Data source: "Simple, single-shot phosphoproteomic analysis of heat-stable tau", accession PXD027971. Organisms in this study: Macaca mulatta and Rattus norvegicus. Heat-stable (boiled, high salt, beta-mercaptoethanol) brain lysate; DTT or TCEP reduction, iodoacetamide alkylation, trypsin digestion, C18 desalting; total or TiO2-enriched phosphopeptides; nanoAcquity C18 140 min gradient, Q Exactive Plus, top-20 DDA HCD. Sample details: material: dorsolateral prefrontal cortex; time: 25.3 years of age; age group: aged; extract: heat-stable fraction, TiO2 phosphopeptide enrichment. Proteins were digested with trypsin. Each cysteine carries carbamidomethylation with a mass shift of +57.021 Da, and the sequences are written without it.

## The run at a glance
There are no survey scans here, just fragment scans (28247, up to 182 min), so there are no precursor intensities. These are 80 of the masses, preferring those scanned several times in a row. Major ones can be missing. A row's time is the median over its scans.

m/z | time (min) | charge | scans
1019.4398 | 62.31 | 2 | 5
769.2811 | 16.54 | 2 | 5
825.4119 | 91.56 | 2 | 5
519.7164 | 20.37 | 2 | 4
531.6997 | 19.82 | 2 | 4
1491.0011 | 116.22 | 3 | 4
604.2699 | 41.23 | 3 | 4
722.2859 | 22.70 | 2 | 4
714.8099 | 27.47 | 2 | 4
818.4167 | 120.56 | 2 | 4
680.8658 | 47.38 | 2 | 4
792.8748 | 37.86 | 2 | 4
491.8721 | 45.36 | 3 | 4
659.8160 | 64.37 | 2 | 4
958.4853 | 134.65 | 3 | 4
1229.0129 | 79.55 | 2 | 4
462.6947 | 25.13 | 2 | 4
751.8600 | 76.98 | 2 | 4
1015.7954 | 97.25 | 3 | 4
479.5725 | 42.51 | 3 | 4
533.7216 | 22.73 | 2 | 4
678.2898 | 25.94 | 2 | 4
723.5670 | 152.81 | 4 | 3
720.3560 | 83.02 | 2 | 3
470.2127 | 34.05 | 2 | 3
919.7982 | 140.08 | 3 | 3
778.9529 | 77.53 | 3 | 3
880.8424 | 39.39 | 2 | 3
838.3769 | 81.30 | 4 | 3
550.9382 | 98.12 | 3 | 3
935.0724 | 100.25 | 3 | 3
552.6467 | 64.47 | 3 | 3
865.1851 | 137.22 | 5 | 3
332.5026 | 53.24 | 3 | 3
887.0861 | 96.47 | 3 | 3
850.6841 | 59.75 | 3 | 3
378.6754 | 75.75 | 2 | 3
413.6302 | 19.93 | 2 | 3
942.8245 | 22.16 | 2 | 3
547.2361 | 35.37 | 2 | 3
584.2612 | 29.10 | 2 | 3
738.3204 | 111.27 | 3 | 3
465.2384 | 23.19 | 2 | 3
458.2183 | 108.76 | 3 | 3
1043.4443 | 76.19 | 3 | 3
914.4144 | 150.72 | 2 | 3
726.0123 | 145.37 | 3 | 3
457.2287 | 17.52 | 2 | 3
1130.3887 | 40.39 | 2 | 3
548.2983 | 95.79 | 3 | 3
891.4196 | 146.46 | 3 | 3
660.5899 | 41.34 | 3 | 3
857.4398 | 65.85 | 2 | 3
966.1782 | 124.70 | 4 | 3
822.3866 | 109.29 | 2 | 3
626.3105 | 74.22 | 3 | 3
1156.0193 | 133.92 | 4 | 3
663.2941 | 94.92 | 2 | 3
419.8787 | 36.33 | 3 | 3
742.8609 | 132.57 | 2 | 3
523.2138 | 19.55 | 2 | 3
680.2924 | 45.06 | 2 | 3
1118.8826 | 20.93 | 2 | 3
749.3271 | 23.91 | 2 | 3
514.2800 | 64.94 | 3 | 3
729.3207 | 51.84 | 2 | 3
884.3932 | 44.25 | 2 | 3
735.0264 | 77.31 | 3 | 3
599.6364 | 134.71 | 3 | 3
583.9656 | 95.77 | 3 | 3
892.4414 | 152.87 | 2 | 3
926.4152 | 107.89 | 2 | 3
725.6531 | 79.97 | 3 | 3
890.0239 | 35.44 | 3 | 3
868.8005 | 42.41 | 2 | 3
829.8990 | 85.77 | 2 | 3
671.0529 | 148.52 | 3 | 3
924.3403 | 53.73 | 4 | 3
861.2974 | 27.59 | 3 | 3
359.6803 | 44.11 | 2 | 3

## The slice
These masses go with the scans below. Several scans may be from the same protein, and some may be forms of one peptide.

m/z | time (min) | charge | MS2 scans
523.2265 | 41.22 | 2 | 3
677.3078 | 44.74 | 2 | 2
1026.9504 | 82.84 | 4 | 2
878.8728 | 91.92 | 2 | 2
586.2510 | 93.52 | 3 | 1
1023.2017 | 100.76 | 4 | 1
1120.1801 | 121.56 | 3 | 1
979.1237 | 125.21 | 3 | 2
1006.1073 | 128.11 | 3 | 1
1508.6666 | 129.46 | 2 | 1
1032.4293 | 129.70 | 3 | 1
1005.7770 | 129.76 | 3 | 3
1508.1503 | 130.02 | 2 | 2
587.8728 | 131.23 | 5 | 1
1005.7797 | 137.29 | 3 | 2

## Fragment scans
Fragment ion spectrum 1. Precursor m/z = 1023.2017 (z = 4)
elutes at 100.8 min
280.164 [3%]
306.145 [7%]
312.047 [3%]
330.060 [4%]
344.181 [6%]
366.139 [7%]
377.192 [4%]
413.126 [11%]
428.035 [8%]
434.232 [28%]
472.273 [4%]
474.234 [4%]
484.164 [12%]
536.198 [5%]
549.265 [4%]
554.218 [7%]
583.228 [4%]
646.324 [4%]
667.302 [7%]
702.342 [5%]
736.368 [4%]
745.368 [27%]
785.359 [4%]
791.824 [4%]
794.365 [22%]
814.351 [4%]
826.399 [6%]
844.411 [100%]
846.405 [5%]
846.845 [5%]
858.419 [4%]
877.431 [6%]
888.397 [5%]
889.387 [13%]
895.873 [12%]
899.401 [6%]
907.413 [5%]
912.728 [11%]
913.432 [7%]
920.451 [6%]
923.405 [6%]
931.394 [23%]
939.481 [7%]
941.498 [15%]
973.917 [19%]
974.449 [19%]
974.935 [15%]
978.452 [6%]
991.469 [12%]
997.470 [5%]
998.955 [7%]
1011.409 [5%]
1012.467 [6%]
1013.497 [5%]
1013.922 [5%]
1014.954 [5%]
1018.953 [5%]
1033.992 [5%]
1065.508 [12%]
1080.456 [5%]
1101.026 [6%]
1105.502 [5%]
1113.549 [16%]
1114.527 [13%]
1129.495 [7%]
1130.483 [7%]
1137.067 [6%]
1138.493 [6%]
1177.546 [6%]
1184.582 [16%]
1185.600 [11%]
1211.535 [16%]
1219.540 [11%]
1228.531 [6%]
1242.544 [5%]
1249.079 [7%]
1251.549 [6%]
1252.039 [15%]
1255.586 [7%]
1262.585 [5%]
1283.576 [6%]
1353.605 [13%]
Assignments: {"434.232": "y4", "549.265": "y5 +D", "844.411": "y8 +PPT", "1011.409": "y9 +S(ph)", "1211.535": "y11 +TV", "1353.605": "y13 +AA", "794.365": "y15²⁺ +PH", "907.413": "y17²⁺ +PE", "1114.527": "y21²⁺", "554.218": "b5", "667.302": "b6 +L", "814.351": "b7 +M(ox)", "791.824": "b14²⁺", "895.873": "b16²⁺ +HA", "931.394": "b17²⁺ +A", "1138.493": "b21²⁺", "1251.549": "b23²⁺ +PE", "912.728": "b25³⁺ +PH", "826.399": "y8-H2O", "913.432": "y9-H3PO4", "1113.549": "y11-H3PO4", "1184.582": "y12-H3PO4", "745.368": "y15-H3PO4²⁺", "785.359": "y15-H2O²⁺", "858.419": "y17-H3PO4²⁺", "991.469": "y19-H2O²⁺", "1065.508": "y21-H3PO4²⁺", "1105.502": "y21-H2O²⁺", "1101.026": "y22-H3PO4²⁺", "1080.456": "b20-NH3²⁺", "1129.495": "b21-H2O²⁺", "1242.544": "b23-H2O²⁺", "377.192": "internal-HAAP"}
Possible identities: {"EETGHLM(ox)QAEDTSHHAAPMSVPEPHAATVS(ph)PPTDGTTR isolated at M+1": "90%"}
Protein: Microtubule associated protein 1A (EGK_17426, G7MX09)

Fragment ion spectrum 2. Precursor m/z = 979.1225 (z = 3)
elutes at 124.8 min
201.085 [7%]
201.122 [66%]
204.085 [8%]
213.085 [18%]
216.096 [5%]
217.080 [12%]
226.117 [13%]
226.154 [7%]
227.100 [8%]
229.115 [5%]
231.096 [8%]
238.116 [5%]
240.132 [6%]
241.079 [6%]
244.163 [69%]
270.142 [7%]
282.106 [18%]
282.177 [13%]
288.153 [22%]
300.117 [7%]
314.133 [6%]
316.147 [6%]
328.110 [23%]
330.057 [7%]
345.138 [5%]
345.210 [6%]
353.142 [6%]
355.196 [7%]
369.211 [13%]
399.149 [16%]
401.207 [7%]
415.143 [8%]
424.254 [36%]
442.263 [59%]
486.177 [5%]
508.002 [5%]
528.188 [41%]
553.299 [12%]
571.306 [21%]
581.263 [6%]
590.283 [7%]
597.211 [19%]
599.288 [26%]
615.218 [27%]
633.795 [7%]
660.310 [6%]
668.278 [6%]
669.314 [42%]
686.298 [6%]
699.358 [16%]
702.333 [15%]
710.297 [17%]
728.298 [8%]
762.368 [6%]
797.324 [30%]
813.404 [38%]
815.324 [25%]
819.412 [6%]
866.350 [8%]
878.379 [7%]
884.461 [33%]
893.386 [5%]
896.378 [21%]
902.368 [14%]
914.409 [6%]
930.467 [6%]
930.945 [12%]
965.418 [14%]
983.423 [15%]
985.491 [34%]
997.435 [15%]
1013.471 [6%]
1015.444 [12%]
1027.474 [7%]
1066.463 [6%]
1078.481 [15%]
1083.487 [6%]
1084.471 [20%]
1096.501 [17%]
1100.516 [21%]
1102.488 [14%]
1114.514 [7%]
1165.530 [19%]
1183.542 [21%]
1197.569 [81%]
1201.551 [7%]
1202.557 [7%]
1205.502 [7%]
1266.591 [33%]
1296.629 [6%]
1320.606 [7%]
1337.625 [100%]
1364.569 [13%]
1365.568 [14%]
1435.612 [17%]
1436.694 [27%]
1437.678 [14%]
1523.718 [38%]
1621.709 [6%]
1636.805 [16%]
Assignments: {"244.163": "y2 +PK", "345.210": "y3 +T", "442.263": "y4 +P", "571.306": "y5 +E", "699.358": "y6 +Q", "813.404": "y7 +N", "985.491": "y9 +TA", "1100.516": "y10 +D", "1197.569": "y11 +P", "599.288": "y11²⁺", "1364.569": "y12 +S(ph)", "1435.612": "y13 +A", "1621.709": "y15 +SV", "201.122": "b2 +SL", "288.153": "b3 +S", "686.298": "b7", "815.324": "b8 +E", "902.368": "b9 +S", "1015.444": "b10 +L", "1102.488": "b11 +S", "1201.551": "b12 +V", "226.154": "y2-H2O", "424.254": "y4-H2O", "553.299": "y5-H2O", "1083.487": "y10-NH3", "590.283": "y11-H2O²⁺", "1266.591": "y12-H3PO4", "633.795": "y12-H3PO4²⁺", "1337.625": "y13-H3PO4", "669.314": "y13-H3PO4²⁺", "1436.694": "y14-H3PO4", "1523.718": "y15-H3PO4", "762.368": "y15-H3PO4²⁺", "1636.805": "y16-H3PO4", "270.142": "b3-H2O", "668.278": "b7-H2O", "797.324": "b8-H2O", "997.435": "b10-H2O", "1084.471": "b11-H2O", "1183.542": "b12-H2O", "1296.629": "b13-H2O", "201.085": "internal-AE", "213.085": "internal-PD", "217.080": "internal-ES", "227.100": "internal-EP", "282.106": "internal-SPD-H2O", "300.117": "internal-SPD", "314.133": "internal-PDT", "328.110": "internal-PDD", "399.149": "internal-PDDA", "415.143": "internal-SPDD", "528.188": "internal-PDDAE", "615.218": "internal-PDDAES", "1202.557": "b12 iso1", "1365.568": "y12 iso1"}
Possible identities: {"SLSPDDAESLSVLSVAS(ph)PDTANQEPTPK": "99%"}
Protein: Microtubule associated protein 1A (EGK_17426, G7MX09)

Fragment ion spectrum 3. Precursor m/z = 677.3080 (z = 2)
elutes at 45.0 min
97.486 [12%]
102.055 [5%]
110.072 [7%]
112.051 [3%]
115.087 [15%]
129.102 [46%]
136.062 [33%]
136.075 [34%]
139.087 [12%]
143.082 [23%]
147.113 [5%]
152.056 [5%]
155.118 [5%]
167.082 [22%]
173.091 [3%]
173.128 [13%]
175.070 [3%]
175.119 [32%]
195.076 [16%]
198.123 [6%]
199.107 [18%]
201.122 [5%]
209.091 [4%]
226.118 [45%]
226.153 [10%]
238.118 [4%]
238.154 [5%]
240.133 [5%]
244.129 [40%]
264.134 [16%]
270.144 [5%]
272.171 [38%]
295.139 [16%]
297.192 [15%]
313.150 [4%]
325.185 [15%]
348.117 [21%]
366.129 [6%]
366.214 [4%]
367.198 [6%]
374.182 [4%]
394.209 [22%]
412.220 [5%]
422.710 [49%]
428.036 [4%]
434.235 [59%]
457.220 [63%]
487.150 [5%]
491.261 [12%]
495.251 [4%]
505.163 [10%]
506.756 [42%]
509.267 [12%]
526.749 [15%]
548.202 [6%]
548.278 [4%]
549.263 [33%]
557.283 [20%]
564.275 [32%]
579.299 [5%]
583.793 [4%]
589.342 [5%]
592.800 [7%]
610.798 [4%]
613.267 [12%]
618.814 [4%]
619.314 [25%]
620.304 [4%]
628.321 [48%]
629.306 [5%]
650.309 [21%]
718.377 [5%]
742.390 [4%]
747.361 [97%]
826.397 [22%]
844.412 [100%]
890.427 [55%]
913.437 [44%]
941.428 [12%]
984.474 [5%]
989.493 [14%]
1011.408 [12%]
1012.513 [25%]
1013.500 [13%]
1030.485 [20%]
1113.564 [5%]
Assignments: {"175.119": "y1 +R", "434.235": "y4 +GTT", "549.263": "y5 +D", "650.309": "y6 +T", "747.361": "y7 +P", "374.182": "y7²⁺", "844.412": "y8 +P", "422.710": "y8²⁺", "1011.408": "y9 +S(ph)", "143.082": "b2 +AA", "244.129": "b3 +T", "826.397": "y8-H2O", "913.437": "y9-H3PO4", "457.220": "y9-H3PO4²⁺", "1012.513": "y10-H3PO4", "506.756": "y10-H3PO4²⁺", "1113.564": "y11-H3PO4", "557.283": "y11-H3PO4²⁺", "592.800": "y12-H3PO4²⁺", "226.118": "b3-H2O", "325.185": "b4-H2O", "412.220": "b5-H3PO4", "509.267": "b6-H3PO4", "115.087": "a2", "628.321": "p-H3PO4²⁺", "173.091": "internal-AT", "173.128": "internal-TV-CO", "199.107": "internal-PT", "201.122": "internal-TV"}
Possible identities: {"AATVS(ph)PPTDGTTR": "99%"}
Protein: Microtubule associated protein 1A (EGK_17426, G7MX09)

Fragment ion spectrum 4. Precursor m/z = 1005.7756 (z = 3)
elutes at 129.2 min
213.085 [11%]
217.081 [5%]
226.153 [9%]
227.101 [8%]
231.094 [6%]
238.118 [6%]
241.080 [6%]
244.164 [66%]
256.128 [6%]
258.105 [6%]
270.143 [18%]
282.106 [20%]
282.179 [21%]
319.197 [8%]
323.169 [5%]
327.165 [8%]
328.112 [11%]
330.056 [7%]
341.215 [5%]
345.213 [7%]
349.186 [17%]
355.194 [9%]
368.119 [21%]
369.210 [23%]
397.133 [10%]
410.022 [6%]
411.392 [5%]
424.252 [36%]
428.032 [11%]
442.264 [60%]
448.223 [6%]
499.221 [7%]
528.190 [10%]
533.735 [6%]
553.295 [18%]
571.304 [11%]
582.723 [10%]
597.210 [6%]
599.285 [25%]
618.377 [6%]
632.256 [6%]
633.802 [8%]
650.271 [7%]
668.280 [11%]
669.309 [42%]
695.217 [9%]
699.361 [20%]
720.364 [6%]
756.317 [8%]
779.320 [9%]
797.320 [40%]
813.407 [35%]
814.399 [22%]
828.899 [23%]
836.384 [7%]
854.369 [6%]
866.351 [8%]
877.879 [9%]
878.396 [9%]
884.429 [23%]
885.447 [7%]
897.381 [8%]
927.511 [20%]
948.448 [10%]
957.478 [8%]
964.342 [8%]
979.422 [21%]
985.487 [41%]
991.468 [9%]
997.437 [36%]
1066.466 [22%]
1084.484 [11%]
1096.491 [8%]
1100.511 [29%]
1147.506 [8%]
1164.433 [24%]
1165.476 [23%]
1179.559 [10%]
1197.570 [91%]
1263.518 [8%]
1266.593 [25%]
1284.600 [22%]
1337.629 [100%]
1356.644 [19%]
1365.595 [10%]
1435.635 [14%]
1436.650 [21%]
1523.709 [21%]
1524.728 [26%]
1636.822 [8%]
Relative to scan 2, this peptide measures about 79.96 Da heavier. Shared peaks include scan 2's y4, y5, y6, y7, y9, y10, y11 and y11²⁺. Shifted by that mass: scan 2's b3 to 368.119.
Assignments: {"244.164": "y2 +PK", "345.213": "y3 +T", "442.264": "y4 +P", "571.304": "y5 +E", "699.361": "y6 +Q", "813.407": "y7 +N", "884.429": "y8 +A", "985.487": "y9 +T", "1100.511": "y10 +D", "1197.570": "y11 +P", "599.285": "y11²⁺", "368.119": "b3 +SLS(ph)", "695.217": "b6 +PDD", "226.153": "y2-H2O", "424.252": "y4-H2O", "553.295": "y5-H2O", "1179.559": "y11-H2O", "1266.593": "y12-H3PO4", "633.802": "y12-H3PO4²⁺", "1337.629": "y13-H3PO4", "669.309": "y13-H3PO4²⁺", "1523.709": "y15-H3PO4", "1636.822": "y16-H3PO4", "270.143": "b3-H3PO4", "668.280": "b7-H3PO4", "797.320": "b8-H3PO4", "997.437": "b10-H3PO4", "1084.484": "b11-H3PO4", "1164.433": "b11-H2O", "1263.518": "b12-H2O", "213.085": "internal-PD", "217.081": "internal-ES", "227.101": "internal-EP", "258.105": "internal-QE", "328.112": "internal-PDD", "528.190": "internal-PDDAE"}
Possible identities: {"SLS(ph)PDDAESLSVLSVAS(ph)PDTANQEPTPK": "60%", "S(ph)LSPDDAESLSVLSVAS(ph)PDTANQEPTPK": "20%", "SLS(ph)PDDAESLS(ph)VLSVASPDTANQEPTPK": "5%"}
The peaks do not settle the modification site.
Protein: Microtubule associated protein 1A (EGK_17426, G7MX09)

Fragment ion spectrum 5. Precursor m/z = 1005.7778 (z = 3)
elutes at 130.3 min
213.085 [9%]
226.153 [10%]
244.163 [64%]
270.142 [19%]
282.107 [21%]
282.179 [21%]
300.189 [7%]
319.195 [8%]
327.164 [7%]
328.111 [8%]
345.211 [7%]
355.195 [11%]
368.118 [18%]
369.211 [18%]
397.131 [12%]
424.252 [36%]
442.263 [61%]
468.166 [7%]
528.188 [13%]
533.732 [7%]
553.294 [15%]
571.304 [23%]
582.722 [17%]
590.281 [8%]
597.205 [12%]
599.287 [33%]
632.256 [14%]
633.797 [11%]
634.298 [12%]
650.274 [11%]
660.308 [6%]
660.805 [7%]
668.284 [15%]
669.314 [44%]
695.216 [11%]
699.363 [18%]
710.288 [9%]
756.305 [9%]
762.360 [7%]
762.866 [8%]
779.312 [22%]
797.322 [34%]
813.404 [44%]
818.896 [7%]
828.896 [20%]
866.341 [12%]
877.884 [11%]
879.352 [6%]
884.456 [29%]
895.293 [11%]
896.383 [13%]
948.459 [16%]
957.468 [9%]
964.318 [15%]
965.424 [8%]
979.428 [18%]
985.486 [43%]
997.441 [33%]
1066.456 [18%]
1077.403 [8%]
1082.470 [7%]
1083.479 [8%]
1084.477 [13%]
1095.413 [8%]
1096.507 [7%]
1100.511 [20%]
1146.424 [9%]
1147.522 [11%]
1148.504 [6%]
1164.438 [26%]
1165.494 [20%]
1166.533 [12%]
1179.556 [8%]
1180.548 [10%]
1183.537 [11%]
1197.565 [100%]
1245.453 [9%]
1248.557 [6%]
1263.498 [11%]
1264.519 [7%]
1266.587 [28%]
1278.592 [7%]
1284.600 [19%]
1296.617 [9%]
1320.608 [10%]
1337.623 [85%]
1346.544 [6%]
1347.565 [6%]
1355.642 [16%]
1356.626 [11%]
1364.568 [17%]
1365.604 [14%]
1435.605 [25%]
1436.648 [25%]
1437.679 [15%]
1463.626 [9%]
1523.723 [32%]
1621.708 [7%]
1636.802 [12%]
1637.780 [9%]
Relative to scan 2, the neutral mass is about 79.97 Da heavier. Recurring here: scan 2's y7, y9, y10, y11, y11²⁺, y12, y13 and y15. Shifted by that mass: scan 2's b3 to 368.118, b8 to 895.293, b10 to 1095.413.
Assignments: {"244.163": "y2 +PK", "345.211": "y3 +T", "442.263": "y4 +P", "571.304": "y5 +E", "699.363": "y6 +Q", "813.404": "y7 +N", "985.486": "y9 +TA", "1100.511": "y10 +D", "1197.565": "y11 +P", "599.287": "y11²⁺", "1364.568": "y12 +S(ph)", "1435.605": "y13 +A", "1621.708": "y15 +SV", "368.118": "b3 +SLS(ph)", "695.216": "b6 +PDD", "895.293": "b8 +AE", "1095.413": "b10 +SL", "226.153": "y2-H2O", "424.252": "y4-H2O", "553.294": "y5-H2O", "1083.479": "y10-NH3", "1179.556": "y11-H2O", "1180.548": "y11-NH3", "590.281": "y11-H2O²⁺", "1266.587": "y12-H3PO4", "1346.544": "y12-H2O", "633.797": "y12-H3PO4²⁺", "1337.623": "y13-H3PO4", "669.314": "y13-H3PO4²⁺", "1523.723": "y15-H3PO4", "762.360": "y15-H3PO4²⁺", "1636.802": "y16-H3PO4", "270.142": "b3-H3PO4", "668.284": "b7-H3PO4", "797.322": "b8-H3PO4", "964.318": "b9-H2O", "997.441": "b10-H3PO4", "1077.403": "b10-H2O", "1084.477": "b11-H3PO4", "1164.438": "b11-H2O", "1183.537": "b12-H3PO4", "1263.498": "b12-H2O", "1296.617": "b13-H3PO4", "1463.626": "b14-H2O", "213.085": "internal-PD", "282.179": "internal-LSV-H2O", "300.189": "internal-LSV", "328.111": "internal-PDD", "528.188": "internal-PDDAE", "634.298": "y12-H3PO4²⁺ iso1", "762.866": "y15-H3PO4²⁺ iso1"}
Possible identities: {"SLS(ph)PDDAESLSVLSVAS(ph)PDTANQEPTPK": "90%", "S(ph)LSPDDAESLSVLSVAS(ph)PDTANQEPTPK": "10%"}
The peaks do not settle the modification site.
Protein: Microtubule associated protein 1A (EGK_17426, G7MX09)

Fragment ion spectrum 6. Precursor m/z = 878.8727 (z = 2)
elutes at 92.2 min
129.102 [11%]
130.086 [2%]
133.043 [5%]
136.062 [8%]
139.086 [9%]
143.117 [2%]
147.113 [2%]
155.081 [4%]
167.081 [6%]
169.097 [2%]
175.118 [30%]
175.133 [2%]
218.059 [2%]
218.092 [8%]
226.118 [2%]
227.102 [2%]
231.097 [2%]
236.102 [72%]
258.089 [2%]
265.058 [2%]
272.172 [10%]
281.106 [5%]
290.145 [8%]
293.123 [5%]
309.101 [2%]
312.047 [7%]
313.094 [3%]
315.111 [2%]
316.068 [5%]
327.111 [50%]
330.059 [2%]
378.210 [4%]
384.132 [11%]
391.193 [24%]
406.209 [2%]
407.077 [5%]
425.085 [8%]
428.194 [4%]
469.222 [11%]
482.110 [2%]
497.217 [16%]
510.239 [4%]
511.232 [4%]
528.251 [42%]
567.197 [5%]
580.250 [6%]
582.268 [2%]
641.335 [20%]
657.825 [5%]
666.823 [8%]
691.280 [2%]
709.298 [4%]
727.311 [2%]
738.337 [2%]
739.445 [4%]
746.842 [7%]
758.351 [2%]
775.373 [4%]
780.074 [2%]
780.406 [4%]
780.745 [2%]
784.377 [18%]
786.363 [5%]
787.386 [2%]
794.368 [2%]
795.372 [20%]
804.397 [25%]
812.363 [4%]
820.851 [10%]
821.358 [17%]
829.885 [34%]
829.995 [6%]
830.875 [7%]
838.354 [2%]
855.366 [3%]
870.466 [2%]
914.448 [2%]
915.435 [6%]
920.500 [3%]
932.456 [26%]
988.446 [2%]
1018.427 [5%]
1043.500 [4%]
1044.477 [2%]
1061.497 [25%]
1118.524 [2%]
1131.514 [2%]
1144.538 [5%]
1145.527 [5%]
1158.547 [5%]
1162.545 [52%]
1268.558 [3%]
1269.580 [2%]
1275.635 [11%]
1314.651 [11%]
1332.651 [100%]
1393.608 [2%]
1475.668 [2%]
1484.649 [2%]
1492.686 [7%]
Assignments: {"175.118": "y1 +R", "290.145": "y2 +D", "391.193": "y3 +T", "528.251": "y4 +H", "641.335": "y5 +L", "804.397": "y6 +Y", "932.456": "y7 +Q", "1061.497": "y8 +E", "1162.545": "y9 +T", "1275.635": "y10 +L", "1332.651": "y11 +G", "666.823": "y11²⁺", "1492.686": "y12 +C", "746.842": "y12²⁺", "795.372": "y13²⁺ +P", "265.058": "b2 +S(ph)P", "425.085": "b3 +C", "482.110": "b4 +G", "510.239": "y4-H2O", "914.448": "y7-H2O", "915.435": "y7-NH3", "1044.477": "y8-NH3", "1144.538": "y9-H2O", "1145.527": "y9-NH3", "1314.651": "y11-H2O", "657.825": "y11-H2O²⁺", "738.337": "y12-NH3²⁺", "786.363": "y13-H2O²⁺", "167.081": "b2-H3PO4", "327.111": "b3-H3PO4", "407.077": "b3-H2O", "384.132": "b4-H3PO4", "497.217": "b5-H3PO4", "727.311": "b7-H3PO4", "855.366": "b8-H3PO4", "1018.427": "b9-H3PO4", "1131.514": "b10-H3PO4", "1268.558": "b11-H3PO4", "1484.649": "b13-H3PO4", "829.885": "p-H3PO4²⁺", "218.059": "internal-CG", "231.097": "internal-TE", "258.089": "internal-PC", "315.111": "internal-PCG", "428.194": "internal-PCGL", "133.043": "immonium C(cam)"}
Possible identities: {"S(ph)PCGLTEQYLHTDR": "99%"}
Protein: Microtubule associated protein 1A (EGK_17426, G7MX09)

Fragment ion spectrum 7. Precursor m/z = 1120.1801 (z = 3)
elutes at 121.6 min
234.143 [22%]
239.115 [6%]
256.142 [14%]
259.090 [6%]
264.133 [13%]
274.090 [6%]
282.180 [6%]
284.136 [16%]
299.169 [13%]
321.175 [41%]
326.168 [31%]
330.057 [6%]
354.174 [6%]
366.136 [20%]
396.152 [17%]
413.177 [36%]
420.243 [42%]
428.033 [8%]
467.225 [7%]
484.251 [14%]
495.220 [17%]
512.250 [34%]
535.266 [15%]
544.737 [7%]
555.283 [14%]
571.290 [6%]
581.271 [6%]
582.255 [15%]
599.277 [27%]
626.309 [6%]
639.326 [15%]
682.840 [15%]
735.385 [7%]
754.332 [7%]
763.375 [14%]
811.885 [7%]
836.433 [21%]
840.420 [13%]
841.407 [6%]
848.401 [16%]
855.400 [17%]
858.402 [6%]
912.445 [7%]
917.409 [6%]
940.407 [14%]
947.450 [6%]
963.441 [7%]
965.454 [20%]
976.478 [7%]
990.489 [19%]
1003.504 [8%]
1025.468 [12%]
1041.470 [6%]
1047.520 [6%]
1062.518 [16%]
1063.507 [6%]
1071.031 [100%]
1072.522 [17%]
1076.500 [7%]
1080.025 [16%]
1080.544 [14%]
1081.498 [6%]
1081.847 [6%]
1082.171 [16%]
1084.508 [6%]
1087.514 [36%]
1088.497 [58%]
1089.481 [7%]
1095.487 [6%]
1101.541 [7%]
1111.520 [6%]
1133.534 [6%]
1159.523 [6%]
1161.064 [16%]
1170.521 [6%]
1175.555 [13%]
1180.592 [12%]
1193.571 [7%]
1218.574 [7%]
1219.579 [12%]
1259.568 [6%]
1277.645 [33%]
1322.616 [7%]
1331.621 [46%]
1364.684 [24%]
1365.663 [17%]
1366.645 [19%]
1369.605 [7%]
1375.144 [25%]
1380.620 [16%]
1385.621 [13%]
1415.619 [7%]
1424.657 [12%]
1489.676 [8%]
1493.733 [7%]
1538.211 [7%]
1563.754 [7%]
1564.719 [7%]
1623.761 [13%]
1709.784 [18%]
Assignments: {"234.143": "y2 +SK", "321.175": "y3 +S", "420.243": "y4 +V", "535.266": "y5 +D", "735.385": "y7 +SL", "836.433": "y8 +T", "965.454": "y9 +E", "1180.592": "y11 +SK", "1277.645": "y12 +P", "639.326": "y12²⁺", "1364.684": "y13 +S", "682.840": "y13²⁺", "1493.733": "y14 +E", "811.885": "y15²⁺ +E", "1709.784": "y16 +S", "855.400": "y16²⁺", "1095.487": "y20²⁺", "1159.523": "y21²⁺ +Q", "1380.620": "y25²⁺", "1538.211": "y28²⁺ +EVS", "284.136": "b2 +WP", "413.177": "b3 +E", "512.250": "b4 +V", "599.277": "b5 +S", "940.407": "b8 +PED", "1369.605": "b12", "947.450": "y9-H2O", "1161.064": "y22-H3PO4²⁺", "1218.574": "y23-H3PO4²⁺", "1331.621": "y25-H3PO4²⁺", "1375.144": "y26-H3PO4²⁺", "1415.619": "y26-NH3²⁺", "1424.657": "y27-H3PO4²⁺", "581.271": "b5-H2O", "256.142": "a2", "484.251": "a4", "1087.514": "p-H3PO4³⁺", "259.090": "internal-EE", "326.168": "internal-PEV"}
Possible identities: {"WPEVSPEDTQSLS(ph)LSEESPSKETSLDVSSK": "50%", "WPEVSPEDTQS(ph)LSLSEESPSKETSLDVSSK": "45%"}
The peaks do not settle the modification site.
Protein: Microtubule associated protein 1A (EGK_17426, G7MX09)

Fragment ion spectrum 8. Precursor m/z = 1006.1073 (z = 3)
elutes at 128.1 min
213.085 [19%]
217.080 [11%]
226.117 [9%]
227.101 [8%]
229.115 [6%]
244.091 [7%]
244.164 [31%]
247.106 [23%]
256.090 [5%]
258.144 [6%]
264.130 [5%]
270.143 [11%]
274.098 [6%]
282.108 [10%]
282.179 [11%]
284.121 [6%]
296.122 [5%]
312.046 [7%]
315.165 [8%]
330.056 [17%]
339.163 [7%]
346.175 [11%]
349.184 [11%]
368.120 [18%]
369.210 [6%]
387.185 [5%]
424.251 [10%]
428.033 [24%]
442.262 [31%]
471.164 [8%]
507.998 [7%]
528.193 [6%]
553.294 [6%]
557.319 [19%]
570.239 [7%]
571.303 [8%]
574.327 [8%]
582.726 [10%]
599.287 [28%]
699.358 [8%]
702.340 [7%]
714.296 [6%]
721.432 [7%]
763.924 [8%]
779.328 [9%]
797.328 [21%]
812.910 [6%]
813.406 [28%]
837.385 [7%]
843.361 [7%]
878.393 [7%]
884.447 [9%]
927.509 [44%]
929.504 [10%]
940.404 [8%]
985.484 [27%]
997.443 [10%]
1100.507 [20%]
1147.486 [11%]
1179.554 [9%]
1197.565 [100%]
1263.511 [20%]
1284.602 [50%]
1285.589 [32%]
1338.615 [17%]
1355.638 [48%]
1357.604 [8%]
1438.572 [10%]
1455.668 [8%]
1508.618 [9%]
Assignments: {"244.164": "y2 +PK", "442.262": "y4 +PT", "571.303": "y5 +E", "699.358": "y6 +Q", "813.406": "y7 +N", "884.447": "y8 +A", "985.484": "y9 +T", "1100.507": "y10 +D", "1197.565": "y11 +P", "599.287": "y11²⁺", "1284.602": "y12 +S", "1355.638": "y13 +A", "368.120": "b3 +SLS(ph)", "424.251": "y4-H2O", "553.294": "y5-H2O", "1179.554": "y11-H2O", "1338.615": "y13-NH3", "270.143": "b3-H3PO4", "797.328": "b8-H3PO4", "997.443": "b10-H3PO4", "1263.511": "b12-H3PO4", "213.085": "internal-PD", "217.080": "internal-ES", "227.101": "internal-EP", "258.144": "internal-SVA", "528.193": "internal-PDDAE"}
Possible identities: {"SLS(ph)PDDAESLS(ph)VLSVASPDTANQEPTPK isolated at M+1": "60%", "S(ph)LSPDDAESLS(ph)VLSVASPDTANQEPTPK isolated at M+1": "25%", "SLS(ph)PDDAES(ph)LSVLSVASPDTANQEPTPK isolated at M+1": "5%", "SLS(ph)PDDAESLSVLS(ph)VASPDTANQEPTPK isolated at M+1": "5%"}
The peaks do not settle the modification site.
Protein: Microtubule associated protein 1A (EGK_17426, G7MX09)

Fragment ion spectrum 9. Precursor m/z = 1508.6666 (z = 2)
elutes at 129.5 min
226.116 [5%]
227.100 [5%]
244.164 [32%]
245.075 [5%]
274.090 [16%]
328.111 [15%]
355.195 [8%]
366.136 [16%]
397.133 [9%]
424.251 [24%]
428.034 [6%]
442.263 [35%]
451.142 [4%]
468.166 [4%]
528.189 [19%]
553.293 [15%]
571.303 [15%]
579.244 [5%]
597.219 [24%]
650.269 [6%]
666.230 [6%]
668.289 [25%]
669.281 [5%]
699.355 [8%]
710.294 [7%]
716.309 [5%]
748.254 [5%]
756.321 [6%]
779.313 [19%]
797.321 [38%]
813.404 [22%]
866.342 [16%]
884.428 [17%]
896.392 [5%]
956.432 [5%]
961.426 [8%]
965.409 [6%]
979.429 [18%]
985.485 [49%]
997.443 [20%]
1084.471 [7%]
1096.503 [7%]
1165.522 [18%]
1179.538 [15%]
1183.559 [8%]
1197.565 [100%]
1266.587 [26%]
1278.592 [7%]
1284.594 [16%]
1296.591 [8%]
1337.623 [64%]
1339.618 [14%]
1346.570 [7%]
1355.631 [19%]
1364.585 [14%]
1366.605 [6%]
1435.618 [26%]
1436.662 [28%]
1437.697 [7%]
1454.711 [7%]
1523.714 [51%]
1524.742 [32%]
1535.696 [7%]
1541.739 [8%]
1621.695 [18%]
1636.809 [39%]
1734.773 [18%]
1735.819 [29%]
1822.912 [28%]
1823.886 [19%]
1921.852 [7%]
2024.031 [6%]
Assignments: {"244.164": "y2 +PK", "442.263": "y4 +PT", "571.303": "y5 +E", "699.355": "y6 +Q", "813.404": "y7 +N", "985.485": "y9 +TA", "1197.565": "y11 +PD", "1621.695": "y15", "1734.773": "y16 +L", "424.251": "y4-H2O", "553.293": "y5-H2O", "1266.587": "y12-H3PO4", "1337.623": "y13-H3PO4", "1523.714": "y15-H3PO4", "1636.809": "y16-H3PO4", "1822.912": "y18-H3PO4", "668.289": "b7-H3PO4", "748.254": "b7-H2O", "797.321": "b8-H3PO4", "997.443": "b10-H3PO4", "1084.471": "b11-H3PO4", "227.100": "internal-EP", "328.111": "internal-PDD", "528.189": "internal-PDDAE"}
Possible identities: {"SLS(ph)PDDAESLSVLSVAS(ph)PDTANQEPTPK isolated at M+1": "35%", "SLS(ph)PDDAESLSVLS(ph)VASPDTANQEPTPK isolated at M+1": "35%", "S(ph)LSPDDAESLSVLS(ph)VASPDTANQEPTPK isolated at M+1": "10%", "S(ph)LSPDDAESLSVLSVAS(ph)PDTANQEPTPK isolated at M+1": "10%"}
The peaks do not settle the modification site.
Protein: Microtubule associated protein 1A (EGK_17426, G7MX09)

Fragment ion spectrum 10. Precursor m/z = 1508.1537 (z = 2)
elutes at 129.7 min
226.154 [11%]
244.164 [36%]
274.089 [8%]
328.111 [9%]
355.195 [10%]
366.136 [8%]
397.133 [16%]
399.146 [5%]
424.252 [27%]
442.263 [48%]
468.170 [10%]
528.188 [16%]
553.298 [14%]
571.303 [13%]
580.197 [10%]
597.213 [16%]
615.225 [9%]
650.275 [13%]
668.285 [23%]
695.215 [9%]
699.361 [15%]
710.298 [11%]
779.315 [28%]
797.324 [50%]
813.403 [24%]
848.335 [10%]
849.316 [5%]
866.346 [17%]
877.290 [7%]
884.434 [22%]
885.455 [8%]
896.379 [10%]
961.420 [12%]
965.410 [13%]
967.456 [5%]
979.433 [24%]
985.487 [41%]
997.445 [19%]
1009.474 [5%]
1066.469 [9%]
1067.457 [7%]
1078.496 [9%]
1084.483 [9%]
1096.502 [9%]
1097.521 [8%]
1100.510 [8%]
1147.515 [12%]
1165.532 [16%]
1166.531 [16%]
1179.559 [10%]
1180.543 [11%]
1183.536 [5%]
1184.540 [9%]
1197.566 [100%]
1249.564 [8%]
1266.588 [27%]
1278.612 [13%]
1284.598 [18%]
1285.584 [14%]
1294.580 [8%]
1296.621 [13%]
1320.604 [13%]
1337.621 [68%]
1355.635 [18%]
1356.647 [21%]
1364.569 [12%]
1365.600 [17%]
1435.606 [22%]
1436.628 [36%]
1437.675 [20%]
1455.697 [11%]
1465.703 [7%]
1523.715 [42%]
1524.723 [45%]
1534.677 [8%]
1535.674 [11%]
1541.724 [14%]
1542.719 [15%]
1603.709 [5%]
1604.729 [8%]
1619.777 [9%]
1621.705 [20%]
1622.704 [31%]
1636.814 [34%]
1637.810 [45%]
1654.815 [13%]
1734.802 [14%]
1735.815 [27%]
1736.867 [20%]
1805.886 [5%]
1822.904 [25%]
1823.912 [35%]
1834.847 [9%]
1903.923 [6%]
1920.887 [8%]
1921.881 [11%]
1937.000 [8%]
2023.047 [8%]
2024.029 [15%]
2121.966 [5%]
The same neutral mass as scan 5, in a different charge state. Recurring here: scan 5's y6, y7, y9, y10, y11, y12, y13 and y15.
Assignments: {"244.164": "y2 +PK", "442.263": "y4 +PT", "571.303": "y5 +E", "699.361": "y6 +Q", "813.403": "y7 +N", "884.434": "y8 +A", "985.487": "y9 +T", "1100.510": "y10 +D", "1197.566": "y11 +P", "1364.569": "y12 +S(ph)", "1435.606": "y13 +A", "1534.677": "y14 +V", "1621.705": "y15 +S", "1734.802": "y16 +L", "1920.887": "y18 +SV", "580.197": "b5", "695.215": "b6 +D", "226.154": "y2-H2O", "424.252": "y4-H2O", "553.298": "y5-H2O", "1179.559": "y11-H2O", "1180.543": "y11-NH3", "1266.588": "y12-H3PO4", "1337.621": "y13-H3PO4", "1523.715": "y15-H3PO4", "1603.709": "y15-H2O", "1636.814": "y16-H3PO4", "1822.904": "y18-H3PO4", "2023.047": "y20-H3PO4", "668.285": "b7-H3PO4", "797.324": "b8-H3PO4", "877.290": "b8-H2O", "997.445": "b10-H3PO4", "1084.483": "b11-H3PO4", "1183.536": "b12-H3PO4", "1296.621": "b13-H3PO4", "328.111": "internal-PDD", "399.146": "internal-PDDA", "528.188": "internal-PDDAE", "615.225": "internal-PDDAES", "1524.723": "y15-H3PO4 iso1", "1535.674": "y14 iso1", "1622.704": "y15 iso1", "1637.810": "y16-H3PO4 iso1", "1735.815": "y16 iso1", "1823.912": "y18-H3PO4 iso1", "1921.881": "y18 iso1"}
Possible identities: {"SLS(ph)PDDAESLSVLSVAS(ph)PDTANQEPTPK": "75%", "S(ph)LSPDDAESLSVLSVAS(ph)PDTANQEPTPK": "20%"}
The peaks do not settle the modification site.
Protein: Microtubule associated protein 1A (EGK_17426, G7MX09)

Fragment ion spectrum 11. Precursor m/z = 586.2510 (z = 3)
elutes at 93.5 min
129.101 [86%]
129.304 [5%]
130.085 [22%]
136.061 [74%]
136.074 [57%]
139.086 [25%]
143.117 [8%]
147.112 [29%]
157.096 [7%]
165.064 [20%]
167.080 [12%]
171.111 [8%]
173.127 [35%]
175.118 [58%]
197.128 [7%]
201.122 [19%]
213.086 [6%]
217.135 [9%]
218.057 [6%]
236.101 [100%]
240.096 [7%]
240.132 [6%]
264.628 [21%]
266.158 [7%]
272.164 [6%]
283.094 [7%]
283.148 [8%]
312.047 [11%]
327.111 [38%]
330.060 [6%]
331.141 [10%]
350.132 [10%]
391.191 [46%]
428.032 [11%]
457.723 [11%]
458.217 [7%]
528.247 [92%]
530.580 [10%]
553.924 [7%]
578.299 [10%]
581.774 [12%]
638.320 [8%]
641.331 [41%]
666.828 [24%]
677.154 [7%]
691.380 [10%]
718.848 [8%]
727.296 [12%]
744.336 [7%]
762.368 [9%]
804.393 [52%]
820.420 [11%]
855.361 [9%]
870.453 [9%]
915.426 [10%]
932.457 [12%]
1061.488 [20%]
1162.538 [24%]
Same neutral mass as scan 6, in a different charge state. Shared peaks include scan 6's y3, y4, y5, y6, y7, y8, y9 and y11²⁺.
Assignments: {"175.118": "y1 +R", "391.191": "y3 +TD", "528.247": "y4 +H", "264.628": "y4²⁺", "641.331": "y5 +L", "804.393": "y6 +Y", "932.457": "y7 +Q", "1061.488": "y8 +E", "1162.538": "y9 +T", "581.774": "y9²⁺", "638.320": "y10²⁺ +L", "666.828": "y11²⁺ +G", "530.580": "y13³⁺ +PC", "915.426": "y7-NH3", "457.723": "y7-H2O²⁺", "458.217": "y7-NH3²⁺", "167.080": "b2-H3PO4", "327.111": "b3-H3PO4", "727.296": "b7-H3PO4", "855.361": "b8-H3PO4", "143.117": "internal-GL-CO", "171.111": "internal-GL", "218.057": "internal-CG", "331.141": "internal-CGL", "136.074": "immonium Y"}
Possible identities: {"S(ph)PCGLTEQYLHTDR": "99%"}
Protein: Microtubule associated protein 1A (EGK_17426, G7MX09)

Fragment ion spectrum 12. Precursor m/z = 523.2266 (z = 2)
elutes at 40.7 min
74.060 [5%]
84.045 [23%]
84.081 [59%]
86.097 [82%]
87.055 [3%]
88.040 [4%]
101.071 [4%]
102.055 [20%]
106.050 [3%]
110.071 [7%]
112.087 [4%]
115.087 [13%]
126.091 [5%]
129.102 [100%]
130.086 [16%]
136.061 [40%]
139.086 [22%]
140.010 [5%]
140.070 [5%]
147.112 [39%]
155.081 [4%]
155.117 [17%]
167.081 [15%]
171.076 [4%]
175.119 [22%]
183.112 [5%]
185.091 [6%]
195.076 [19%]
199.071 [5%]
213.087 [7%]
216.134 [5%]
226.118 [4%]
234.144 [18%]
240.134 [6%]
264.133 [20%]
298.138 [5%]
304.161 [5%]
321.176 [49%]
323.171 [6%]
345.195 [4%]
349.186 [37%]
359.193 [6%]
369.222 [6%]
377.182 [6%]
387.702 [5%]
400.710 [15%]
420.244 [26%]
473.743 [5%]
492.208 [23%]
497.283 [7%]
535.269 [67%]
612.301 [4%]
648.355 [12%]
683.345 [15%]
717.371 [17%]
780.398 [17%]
Assignments: {"147.112": "y1 +K", "234.144": "y2 +S", "321.176": "y3 +S", "420.244": "y4 +V", "535.269": "y5 +D", "648.355": "y6 +L", "129.102": "y1-H2O", "130.086": "y1-NH3", "216.134": "y2-H2O", "717.371": "y7-H3PO4", "359.193": "y7-H3PO4²⁺", "213.087": "b2-H2O", "102.055": "a1", "74.060": "immonium T", "84.045": "immonium E-H2O", "84.081": "immonium K-NH3", "86.097": "immonium L/I", "88.040": "immonium D"}
Possible identities: {"ETS(ph)LDVSSK": "90%", "ET(ph)SLDVSSK": "5%"}
The peaks do not settle the modification site.
Protein: Microtubule associated protein 1A (EGK_17426, G7MX09)

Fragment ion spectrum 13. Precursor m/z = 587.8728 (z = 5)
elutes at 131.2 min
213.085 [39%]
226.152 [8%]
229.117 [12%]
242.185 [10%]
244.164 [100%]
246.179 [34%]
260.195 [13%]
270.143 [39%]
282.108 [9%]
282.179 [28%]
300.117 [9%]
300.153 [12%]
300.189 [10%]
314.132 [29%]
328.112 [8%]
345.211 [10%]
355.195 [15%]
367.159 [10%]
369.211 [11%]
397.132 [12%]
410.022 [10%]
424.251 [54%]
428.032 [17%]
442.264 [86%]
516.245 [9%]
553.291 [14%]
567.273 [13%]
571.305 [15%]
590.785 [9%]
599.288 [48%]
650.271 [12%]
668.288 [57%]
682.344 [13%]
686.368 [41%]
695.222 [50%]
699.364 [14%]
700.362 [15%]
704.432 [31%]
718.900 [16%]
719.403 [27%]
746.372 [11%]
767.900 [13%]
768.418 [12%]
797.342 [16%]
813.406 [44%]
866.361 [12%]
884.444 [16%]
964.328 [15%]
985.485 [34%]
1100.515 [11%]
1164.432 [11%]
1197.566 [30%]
The same neutral mass as scan 2, in a different charge state, but 6 min later. A modification may sit on another residue here, which would move the fragments between the two sites. Shared peaks include scan 2's y4, y5, y6, y7, y9, y10, y11 and y11²⁺.
Assignments: {"244.164": "y2 +PK", "345.211": "y3 +T", "442.264": "y4 +P", "571.305": "y5 +E", "699.364": "y6 +Q", "813.406": "y7 +N", "884.444": "y8 +A", "985.485": "y9 +T", "1100.515": "y10 +D", "1197.566": "y11 +P", "599.288": "y11²⁺", "695.222": "b6", "226.152": "y2-H2O", "424.251": "y4-H2O", "553.291": "y5-H2O", "270.143": "b3-H3PO4", "668.288": "b7-H3PO4", "964.328": "b9-H2O", "1164.432": "b11-H2O", "213.085": "internal-PD", "282.108": "internal-SPD-H2O", "282.179": "internal-LSV-H2O", "300.117": "internal-SPD", "300.189": "internal-LSV", "314.132": "internal-PDT", "328.112": "internal-PDD", "355.195": "internal-VASP"}
Possible identities: {"SLS(ph)PDDAESLSVLSVASPDTANQEPTPK": "90%", "S(ph)LSPDDAESLSVLSVASPDTANQEPTPK": "10%"}
The peaks do not settle the modification site.
Protein: Microtubule associated protein 1A (EGK_17426, G7MX09)

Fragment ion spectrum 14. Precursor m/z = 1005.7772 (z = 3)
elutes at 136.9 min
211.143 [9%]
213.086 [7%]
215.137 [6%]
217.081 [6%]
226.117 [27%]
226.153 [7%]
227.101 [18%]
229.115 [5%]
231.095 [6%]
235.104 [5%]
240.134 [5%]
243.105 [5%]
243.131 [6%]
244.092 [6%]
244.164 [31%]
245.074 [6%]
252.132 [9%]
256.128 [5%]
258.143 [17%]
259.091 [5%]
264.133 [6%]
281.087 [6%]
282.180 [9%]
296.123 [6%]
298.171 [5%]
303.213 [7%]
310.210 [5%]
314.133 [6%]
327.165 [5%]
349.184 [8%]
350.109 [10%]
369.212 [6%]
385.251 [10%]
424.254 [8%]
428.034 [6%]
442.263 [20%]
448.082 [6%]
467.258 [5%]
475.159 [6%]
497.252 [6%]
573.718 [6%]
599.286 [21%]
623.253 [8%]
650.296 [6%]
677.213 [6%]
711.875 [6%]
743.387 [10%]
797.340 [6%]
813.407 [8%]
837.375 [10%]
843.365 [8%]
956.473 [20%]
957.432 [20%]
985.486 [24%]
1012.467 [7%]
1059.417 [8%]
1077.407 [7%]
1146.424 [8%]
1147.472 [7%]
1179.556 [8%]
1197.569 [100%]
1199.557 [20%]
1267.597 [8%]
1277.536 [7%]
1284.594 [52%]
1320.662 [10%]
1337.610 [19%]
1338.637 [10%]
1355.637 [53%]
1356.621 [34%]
The same precursor as scan 5, but 7 min later. A modification may sit on another residue here, which would move the fragments between the two sites. The peaks in common include that scan's y2, y4, y7, y9, y11 and y11²⁺.
Assignments: {"244.164": "y2 +PK", "442.263": "y4 +PT", "813.407": "y7 +NQE", "985.486": "y9 +TA", "1197.569": "y11 +PD", "599.286": "y11²⁺", "1284.594": "y12 +S", "1355.637": "y13 +A", "281.087": "b2 +S(ph)L", "448.082": "b3 +S(ph)", "226.153": "y2-H2O", "424.254": "y4-H2O", "1179.556": "y11-H2O", "1337.610": "y13-H2O", "350.109": "b3-H3PO4", "677.213": "b6-H3PO4", "1077.407": "b10-H3PO4", "213.086": "internal-PD", "217.081": "internal-ES", "227.101": "internal-EP", "240.134": "internal-SVA-H2O", "243.105": "internal-NQ", "256.128": "internal-ASP", "258.143": "internal-SVA", "296.123": "internal-PDT-H2O", "314.133": "internal-PDT"}
Possible identities: {"S(ph)LS(ph)PDDAESLSVLSVASPDTANQEPTPK": "85%"}
Protein: Microtubule associated protein 1A (EGK_17426, G7MX09)

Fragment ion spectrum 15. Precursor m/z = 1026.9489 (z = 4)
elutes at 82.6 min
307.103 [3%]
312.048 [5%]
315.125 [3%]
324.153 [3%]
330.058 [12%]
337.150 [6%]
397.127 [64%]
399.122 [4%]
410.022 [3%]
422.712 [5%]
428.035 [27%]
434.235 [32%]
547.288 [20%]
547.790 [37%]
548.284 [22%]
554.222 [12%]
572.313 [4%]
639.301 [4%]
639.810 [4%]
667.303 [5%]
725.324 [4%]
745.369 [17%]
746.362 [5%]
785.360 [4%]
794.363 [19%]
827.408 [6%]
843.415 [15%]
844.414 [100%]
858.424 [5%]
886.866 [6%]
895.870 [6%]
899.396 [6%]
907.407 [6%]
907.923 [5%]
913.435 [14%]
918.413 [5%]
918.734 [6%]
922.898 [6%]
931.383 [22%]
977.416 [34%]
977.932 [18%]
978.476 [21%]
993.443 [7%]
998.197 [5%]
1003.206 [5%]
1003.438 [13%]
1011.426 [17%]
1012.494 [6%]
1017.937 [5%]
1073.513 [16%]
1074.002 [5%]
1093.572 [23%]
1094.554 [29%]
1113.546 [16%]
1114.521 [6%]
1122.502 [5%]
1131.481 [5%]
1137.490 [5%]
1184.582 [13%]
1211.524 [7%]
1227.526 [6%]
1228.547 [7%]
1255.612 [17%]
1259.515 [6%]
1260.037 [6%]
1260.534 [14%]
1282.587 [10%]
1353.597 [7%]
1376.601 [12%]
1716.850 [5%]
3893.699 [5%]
Against scan 3, the neutral mass is about 2751.17 Da heavier. Recurring here: scan 3's y4, y8, y8²⁺ and y9.
Assignments: {"434.235": "y4", "844.414": "y8", "422.712": "y8²⁺", "1011.426": "y9 +S(ph)", "1211.524": "y11 +TV", "1282.587": "y12 +A", "1353.597": "y13 +A", "794.363": "y15²⁺ +PH", "907.407": "y17²⁺ +PE", "1122.502": "y21²⁺", "554.222": "b5", "667.303": "b6 +L", "895.870": "b16²⁺", "931.383": "b17²⁺ +A", "1259.515": "b23²⁺", "1376.601": "b25²⁺ +PH", "913.435": "y9-H3PO4", "1012.494": "y10-H3PO4", "1113.546": "y11-H3PO4", "1184.582": "y12-H3PO4", "1255.612": "y13-H3PO4", "745.369": "y15-H3PO4²⁺", "785.360": "y15-H2O²⁺", "858.424": "y17-H3PO4²⁺", "1073.513": "y21-H3PO4²⁺", "886.866": "b16-H2O²⁺", "1137.490": "b21-H2O²⁺", "324.153": "internal-PEP"}
Possible identities: {"EETGHLM(ox)QAEDTSHHAAPM(ox)SVPEPHAATVS(ph)PPTDGTTR": "90%"}
Protein: Microtubule associated protein 1A (EGK_17426, G7MX09)

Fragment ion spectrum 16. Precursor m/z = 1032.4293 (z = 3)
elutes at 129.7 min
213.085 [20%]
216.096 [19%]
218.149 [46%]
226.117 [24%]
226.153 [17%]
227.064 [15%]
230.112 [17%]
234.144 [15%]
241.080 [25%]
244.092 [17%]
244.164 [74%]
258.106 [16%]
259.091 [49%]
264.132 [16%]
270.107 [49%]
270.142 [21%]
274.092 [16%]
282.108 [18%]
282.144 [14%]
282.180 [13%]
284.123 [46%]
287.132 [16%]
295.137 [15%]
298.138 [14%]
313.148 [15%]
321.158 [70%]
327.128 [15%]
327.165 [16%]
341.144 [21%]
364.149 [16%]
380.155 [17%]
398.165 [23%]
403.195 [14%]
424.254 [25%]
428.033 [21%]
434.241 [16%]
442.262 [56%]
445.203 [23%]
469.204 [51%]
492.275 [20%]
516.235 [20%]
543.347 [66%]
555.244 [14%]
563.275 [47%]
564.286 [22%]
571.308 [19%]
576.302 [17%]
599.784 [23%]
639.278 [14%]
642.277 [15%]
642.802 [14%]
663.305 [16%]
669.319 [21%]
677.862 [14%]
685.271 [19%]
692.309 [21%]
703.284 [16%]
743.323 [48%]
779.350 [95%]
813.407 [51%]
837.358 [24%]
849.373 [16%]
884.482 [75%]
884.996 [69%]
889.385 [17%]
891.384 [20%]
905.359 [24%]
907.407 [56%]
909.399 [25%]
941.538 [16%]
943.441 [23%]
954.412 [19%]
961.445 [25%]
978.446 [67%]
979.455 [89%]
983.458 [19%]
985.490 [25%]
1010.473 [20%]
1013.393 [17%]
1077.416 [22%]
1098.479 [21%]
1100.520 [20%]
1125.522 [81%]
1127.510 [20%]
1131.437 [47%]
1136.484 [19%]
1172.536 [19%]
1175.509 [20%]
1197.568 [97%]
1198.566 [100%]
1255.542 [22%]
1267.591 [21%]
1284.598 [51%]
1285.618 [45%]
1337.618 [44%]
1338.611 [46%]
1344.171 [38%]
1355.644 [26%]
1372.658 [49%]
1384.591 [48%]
Assignments: {"244.164": "y2 +PK", "442.262": "y4 +PT", "571.308": "y5 +E", "813.407": "y7 +NQ", "985.490": "y9 +TA", "1100.520": "y10 +D", "1197.568": "y11 +P", "1284.598": "y12 +S", "642.802": "y12²⁺", "1355.644": "y13 +A", "226.153": "y2-H2O", "424.254": "y4-H2O", "1267.591": "y12-NH3", "1337.618": "y13-H2O", "1338.611": "y13-NH3", "669.319": "y13-H2O²⁺", "270.142": "b3-H3PO4", "1077.416": "b10-H3PO4", "287.132": "internal-TAN", "380.155": "internal-VLS(ph)", "469.204": "internal-NQEP", "1198.566": "y11 iso1"}
Possible identities: {"SLS(ph)PDDAES(ph)LSVLS(ph)VASPDTANQEPTPK": "30%", "SLS(ph)PDDAES(ph)LS(ph)VLSVASPDTANQEPTPK": "20%", "SLS(ph)PDDAESLS(ph)VLS(ph)VASPDTANQEPTPK": "10%", "S(ph)LSPDDAES(ph)LSVLS(ph)VASPDTANQEPTPK": "5%"}
The peaks do not settle the modification site.
Protein: Microtubule associated protein 1A (EGK_17426, G7MX09), if the peptide is right

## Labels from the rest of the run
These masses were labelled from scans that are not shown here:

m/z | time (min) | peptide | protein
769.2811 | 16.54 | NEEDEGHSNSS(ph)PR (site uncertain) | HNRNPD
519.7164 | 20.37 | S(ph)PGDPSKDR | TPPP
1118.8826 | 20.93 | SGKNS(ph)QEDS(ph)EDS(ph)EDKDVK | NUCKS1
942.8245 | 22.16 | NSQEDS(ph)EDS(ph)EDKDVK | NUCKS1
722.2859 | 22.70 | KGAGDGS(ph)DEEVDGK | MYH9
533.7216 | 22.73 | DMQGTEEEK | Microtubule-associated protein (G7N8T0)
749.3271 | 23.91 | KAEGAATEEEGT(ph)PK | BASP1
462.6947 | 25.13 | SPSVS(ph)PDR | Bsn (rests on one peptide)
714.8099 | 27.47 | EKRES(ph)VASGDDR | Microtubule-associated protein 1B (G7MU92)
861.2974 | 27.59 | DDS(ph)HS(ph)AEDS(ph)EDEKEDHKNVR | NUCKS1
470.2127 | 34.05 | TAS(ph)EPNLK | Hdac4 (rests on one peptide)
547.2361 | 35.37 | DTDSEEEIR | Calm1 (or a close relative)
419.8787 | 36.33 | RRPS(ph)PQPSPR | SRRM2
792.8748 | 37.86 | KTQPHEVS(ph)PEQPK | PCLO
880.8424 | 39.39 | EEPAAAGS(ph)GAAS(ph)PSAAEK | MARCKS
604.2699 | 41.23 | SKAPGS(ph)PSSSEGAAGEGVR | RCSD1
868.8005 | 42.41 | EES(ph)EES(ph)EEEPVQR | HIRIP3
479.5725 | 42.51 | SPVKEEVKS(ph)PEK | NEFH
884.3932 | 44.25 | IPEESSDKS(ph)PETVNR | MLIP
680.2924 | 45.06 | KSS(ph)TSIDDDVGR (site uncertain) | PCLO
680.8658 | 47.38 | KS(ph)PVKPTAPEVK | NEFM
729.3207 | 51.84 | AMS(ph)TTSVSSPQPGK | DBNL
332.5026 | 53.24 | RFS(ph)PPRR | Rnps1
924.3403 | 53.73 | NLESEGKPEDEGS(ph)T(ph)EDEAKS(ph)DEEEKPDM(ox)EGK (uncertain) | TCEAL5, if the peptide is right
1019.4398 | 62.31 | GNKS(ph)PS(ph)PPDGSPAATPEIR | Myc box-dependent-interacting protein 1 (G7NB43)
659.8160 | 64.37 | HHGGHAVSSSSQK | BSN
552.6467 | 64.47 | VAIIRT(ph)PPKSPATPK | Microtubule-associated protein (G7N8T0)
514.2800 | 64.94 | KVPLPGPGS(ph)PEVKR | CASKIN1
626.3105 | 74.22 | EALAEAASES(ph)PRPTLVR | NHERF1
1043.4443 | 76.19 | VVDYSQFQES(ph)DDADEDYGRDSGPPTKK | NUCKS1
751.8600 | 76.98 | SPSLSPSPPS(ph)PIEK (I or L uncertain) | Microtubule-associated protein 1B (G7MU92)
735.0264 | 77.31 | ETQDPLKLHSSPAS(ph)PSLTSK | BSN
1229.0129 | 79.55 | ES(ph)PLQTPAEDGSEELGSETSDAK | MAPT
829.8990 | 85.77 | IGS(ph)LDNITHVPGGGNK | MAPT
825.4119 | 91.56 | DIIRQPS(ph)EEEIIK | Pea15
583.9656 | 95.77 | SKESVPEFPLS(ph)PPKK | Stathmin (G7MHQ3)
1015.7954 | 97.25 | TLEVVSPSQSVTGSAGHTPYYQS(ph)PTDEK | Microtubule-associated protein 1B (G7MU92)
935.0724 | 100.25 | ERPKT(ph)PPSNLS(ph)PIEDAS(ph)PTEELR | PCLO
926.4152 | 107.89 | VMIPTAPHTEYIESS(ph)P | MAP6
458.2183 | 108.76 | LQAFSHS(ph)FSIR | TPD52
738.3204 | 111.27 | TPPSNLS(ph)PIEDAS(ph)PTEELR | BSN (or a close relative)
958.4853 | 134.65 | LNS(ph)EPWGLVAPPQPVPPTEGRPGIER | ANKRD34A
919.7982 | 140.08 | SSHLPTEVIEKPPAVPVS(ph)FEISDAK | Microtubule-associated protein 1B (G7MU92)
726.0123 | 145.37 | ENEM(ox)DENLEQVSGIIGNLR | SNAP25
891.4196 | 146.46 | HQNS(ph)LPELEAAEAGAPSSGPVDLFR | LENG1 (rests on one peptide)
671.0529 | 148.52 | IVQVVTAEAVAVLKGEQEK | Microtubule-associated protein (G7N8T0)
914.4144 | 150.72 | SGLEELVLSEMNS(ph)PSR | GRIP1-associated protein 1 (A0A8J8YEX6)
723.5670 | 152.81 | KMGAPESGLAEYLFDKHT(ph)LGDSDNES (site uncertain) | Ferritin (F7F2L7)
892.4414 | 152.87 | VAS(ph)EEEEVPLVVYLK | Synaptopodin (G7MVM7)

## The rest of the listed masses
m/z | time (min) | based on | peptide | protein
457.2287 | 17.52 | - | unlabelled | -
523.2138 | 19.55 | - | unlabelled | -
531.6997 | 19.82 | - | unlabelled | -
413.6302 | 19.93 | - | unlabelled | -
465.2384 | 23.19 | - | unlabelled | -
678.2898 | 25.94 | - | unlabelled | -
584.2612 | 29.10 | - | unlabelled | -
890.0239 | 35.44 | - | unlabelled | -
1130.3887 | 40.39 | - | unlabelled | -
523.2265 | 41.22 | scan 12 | ETS(ph)LDVSSK (site uncertain) | Microtubule associated protein 1A (G7MX09)
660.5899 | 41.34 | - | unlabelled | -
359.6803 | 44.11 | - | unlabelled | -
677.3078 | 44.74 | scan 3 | AATVS(ph)PPTDGTTR | Microtubule associated protein 1A (G7MX09)
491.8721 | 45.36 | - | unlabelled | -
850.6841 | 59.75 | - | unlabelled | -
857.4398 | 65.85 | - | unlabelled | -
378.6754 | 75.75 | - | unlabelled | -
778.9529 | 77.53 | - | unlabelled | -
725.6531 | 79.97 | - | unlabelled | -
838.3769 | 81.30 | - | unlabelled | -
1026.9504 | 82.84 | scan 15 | EETGHLM(ox)QAEDTSHHAAPM(ox)SVPEPHAATVS(ph)PPTDGTTR | Microtubule associated protein 1A (G7MX09)
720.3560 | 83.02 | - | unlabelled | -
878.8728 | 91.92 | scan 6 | S(ph)PCGLTEQYLHTDR | Microtubule associated protein 1A (G7MX09)
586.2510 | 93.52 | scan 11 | S(ph)PCGLTEQYLHTDR | Microtubule associated protein 1A (G7MX09)
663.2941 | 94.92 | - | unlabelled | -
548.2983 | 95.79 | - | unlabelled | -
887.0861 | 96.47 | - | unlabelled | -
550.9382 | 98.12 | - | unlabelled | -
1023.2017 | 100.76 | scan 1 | EETGHLM(ox)QAEDTSHHAAPMSVPEPHAATVS(ph)PPTDGTTR isolated at M+1 | Microtubule associated protein 1A (G7MX09)
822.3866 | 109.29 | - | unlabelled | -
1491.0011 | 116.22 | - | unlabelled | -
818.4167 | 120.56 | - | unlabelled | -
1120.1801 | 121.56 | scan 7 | WPEVSPEDTQSLS(ph)LSEESPSKETSLDVSSK (site uncertain) | Microtubule associated protein 1A (G7MX09)
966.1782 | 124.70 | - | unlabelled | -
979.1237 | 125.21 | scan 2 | SLSPDDAESLSVLSVAS(ph)PDTANQEPTPK | Microtubule associated protein 1A (G7MX09)
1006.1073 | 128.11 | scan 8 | SLS(ph)PDDAESLS(ph)VLSVASPDTANQEPTPK isolated at M+1 (site uncertain) | Microtubule associated protein 1A (G7MX09)
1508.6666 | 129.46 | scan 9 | SLS(ph)PDDAESLSVLSVAS(ph)PDTANQEPTPK isolated at M+1 (site uncertain) | Microtubule associated protein 1A (G7MX09)
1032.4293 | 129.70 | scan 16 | SLS(ph)PDDAES(ph)LSVLS(ph)VASPDTANQEPTPK (only a guess) | Microtubule associated protein 1A (G7MX09), if the peptide is right
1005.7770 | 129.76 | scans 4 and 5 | SLS(ph)PDDAESLSVLSVAS(ph)PDTANQEPTPK (site uncertain) | Microtubule associated protein 1A (G7MX09)
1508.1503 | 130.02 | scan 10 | SLS(ph)PDDAESLSVLSVAS(ph)PDTANQEPTPK (site uncertain) | Microtubule associated protein 1A (G7MX09)
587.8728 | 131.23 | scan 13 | SLS(ph)PDDAESLSVLSVASPDTANQEPTPK (site uncertain) | Microtubule associated protein 1A (G7MX09)
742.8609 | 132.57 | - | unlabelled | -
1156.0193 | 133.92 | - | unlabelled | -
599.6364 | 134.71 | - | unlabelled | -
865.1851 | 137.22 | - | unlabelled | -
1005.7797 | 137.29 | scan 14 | S(ph)LS(ph)PDDAESLSVLSVASPDTANQEPTPK | Microtubule associated protein 1A (G7MX09)

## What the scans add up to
- Scans 1, 2, 3, 4, 5, 6, 7, 8, 9, 10, 11, 12, 13, 14 and 15: 6 peptides of Microtubule associated protein 1A (EGK_17426, G7MX09). These scans cover residues 1382-1453 and 1473-1510 of its 2992 residues. Scan 16 may belong here too.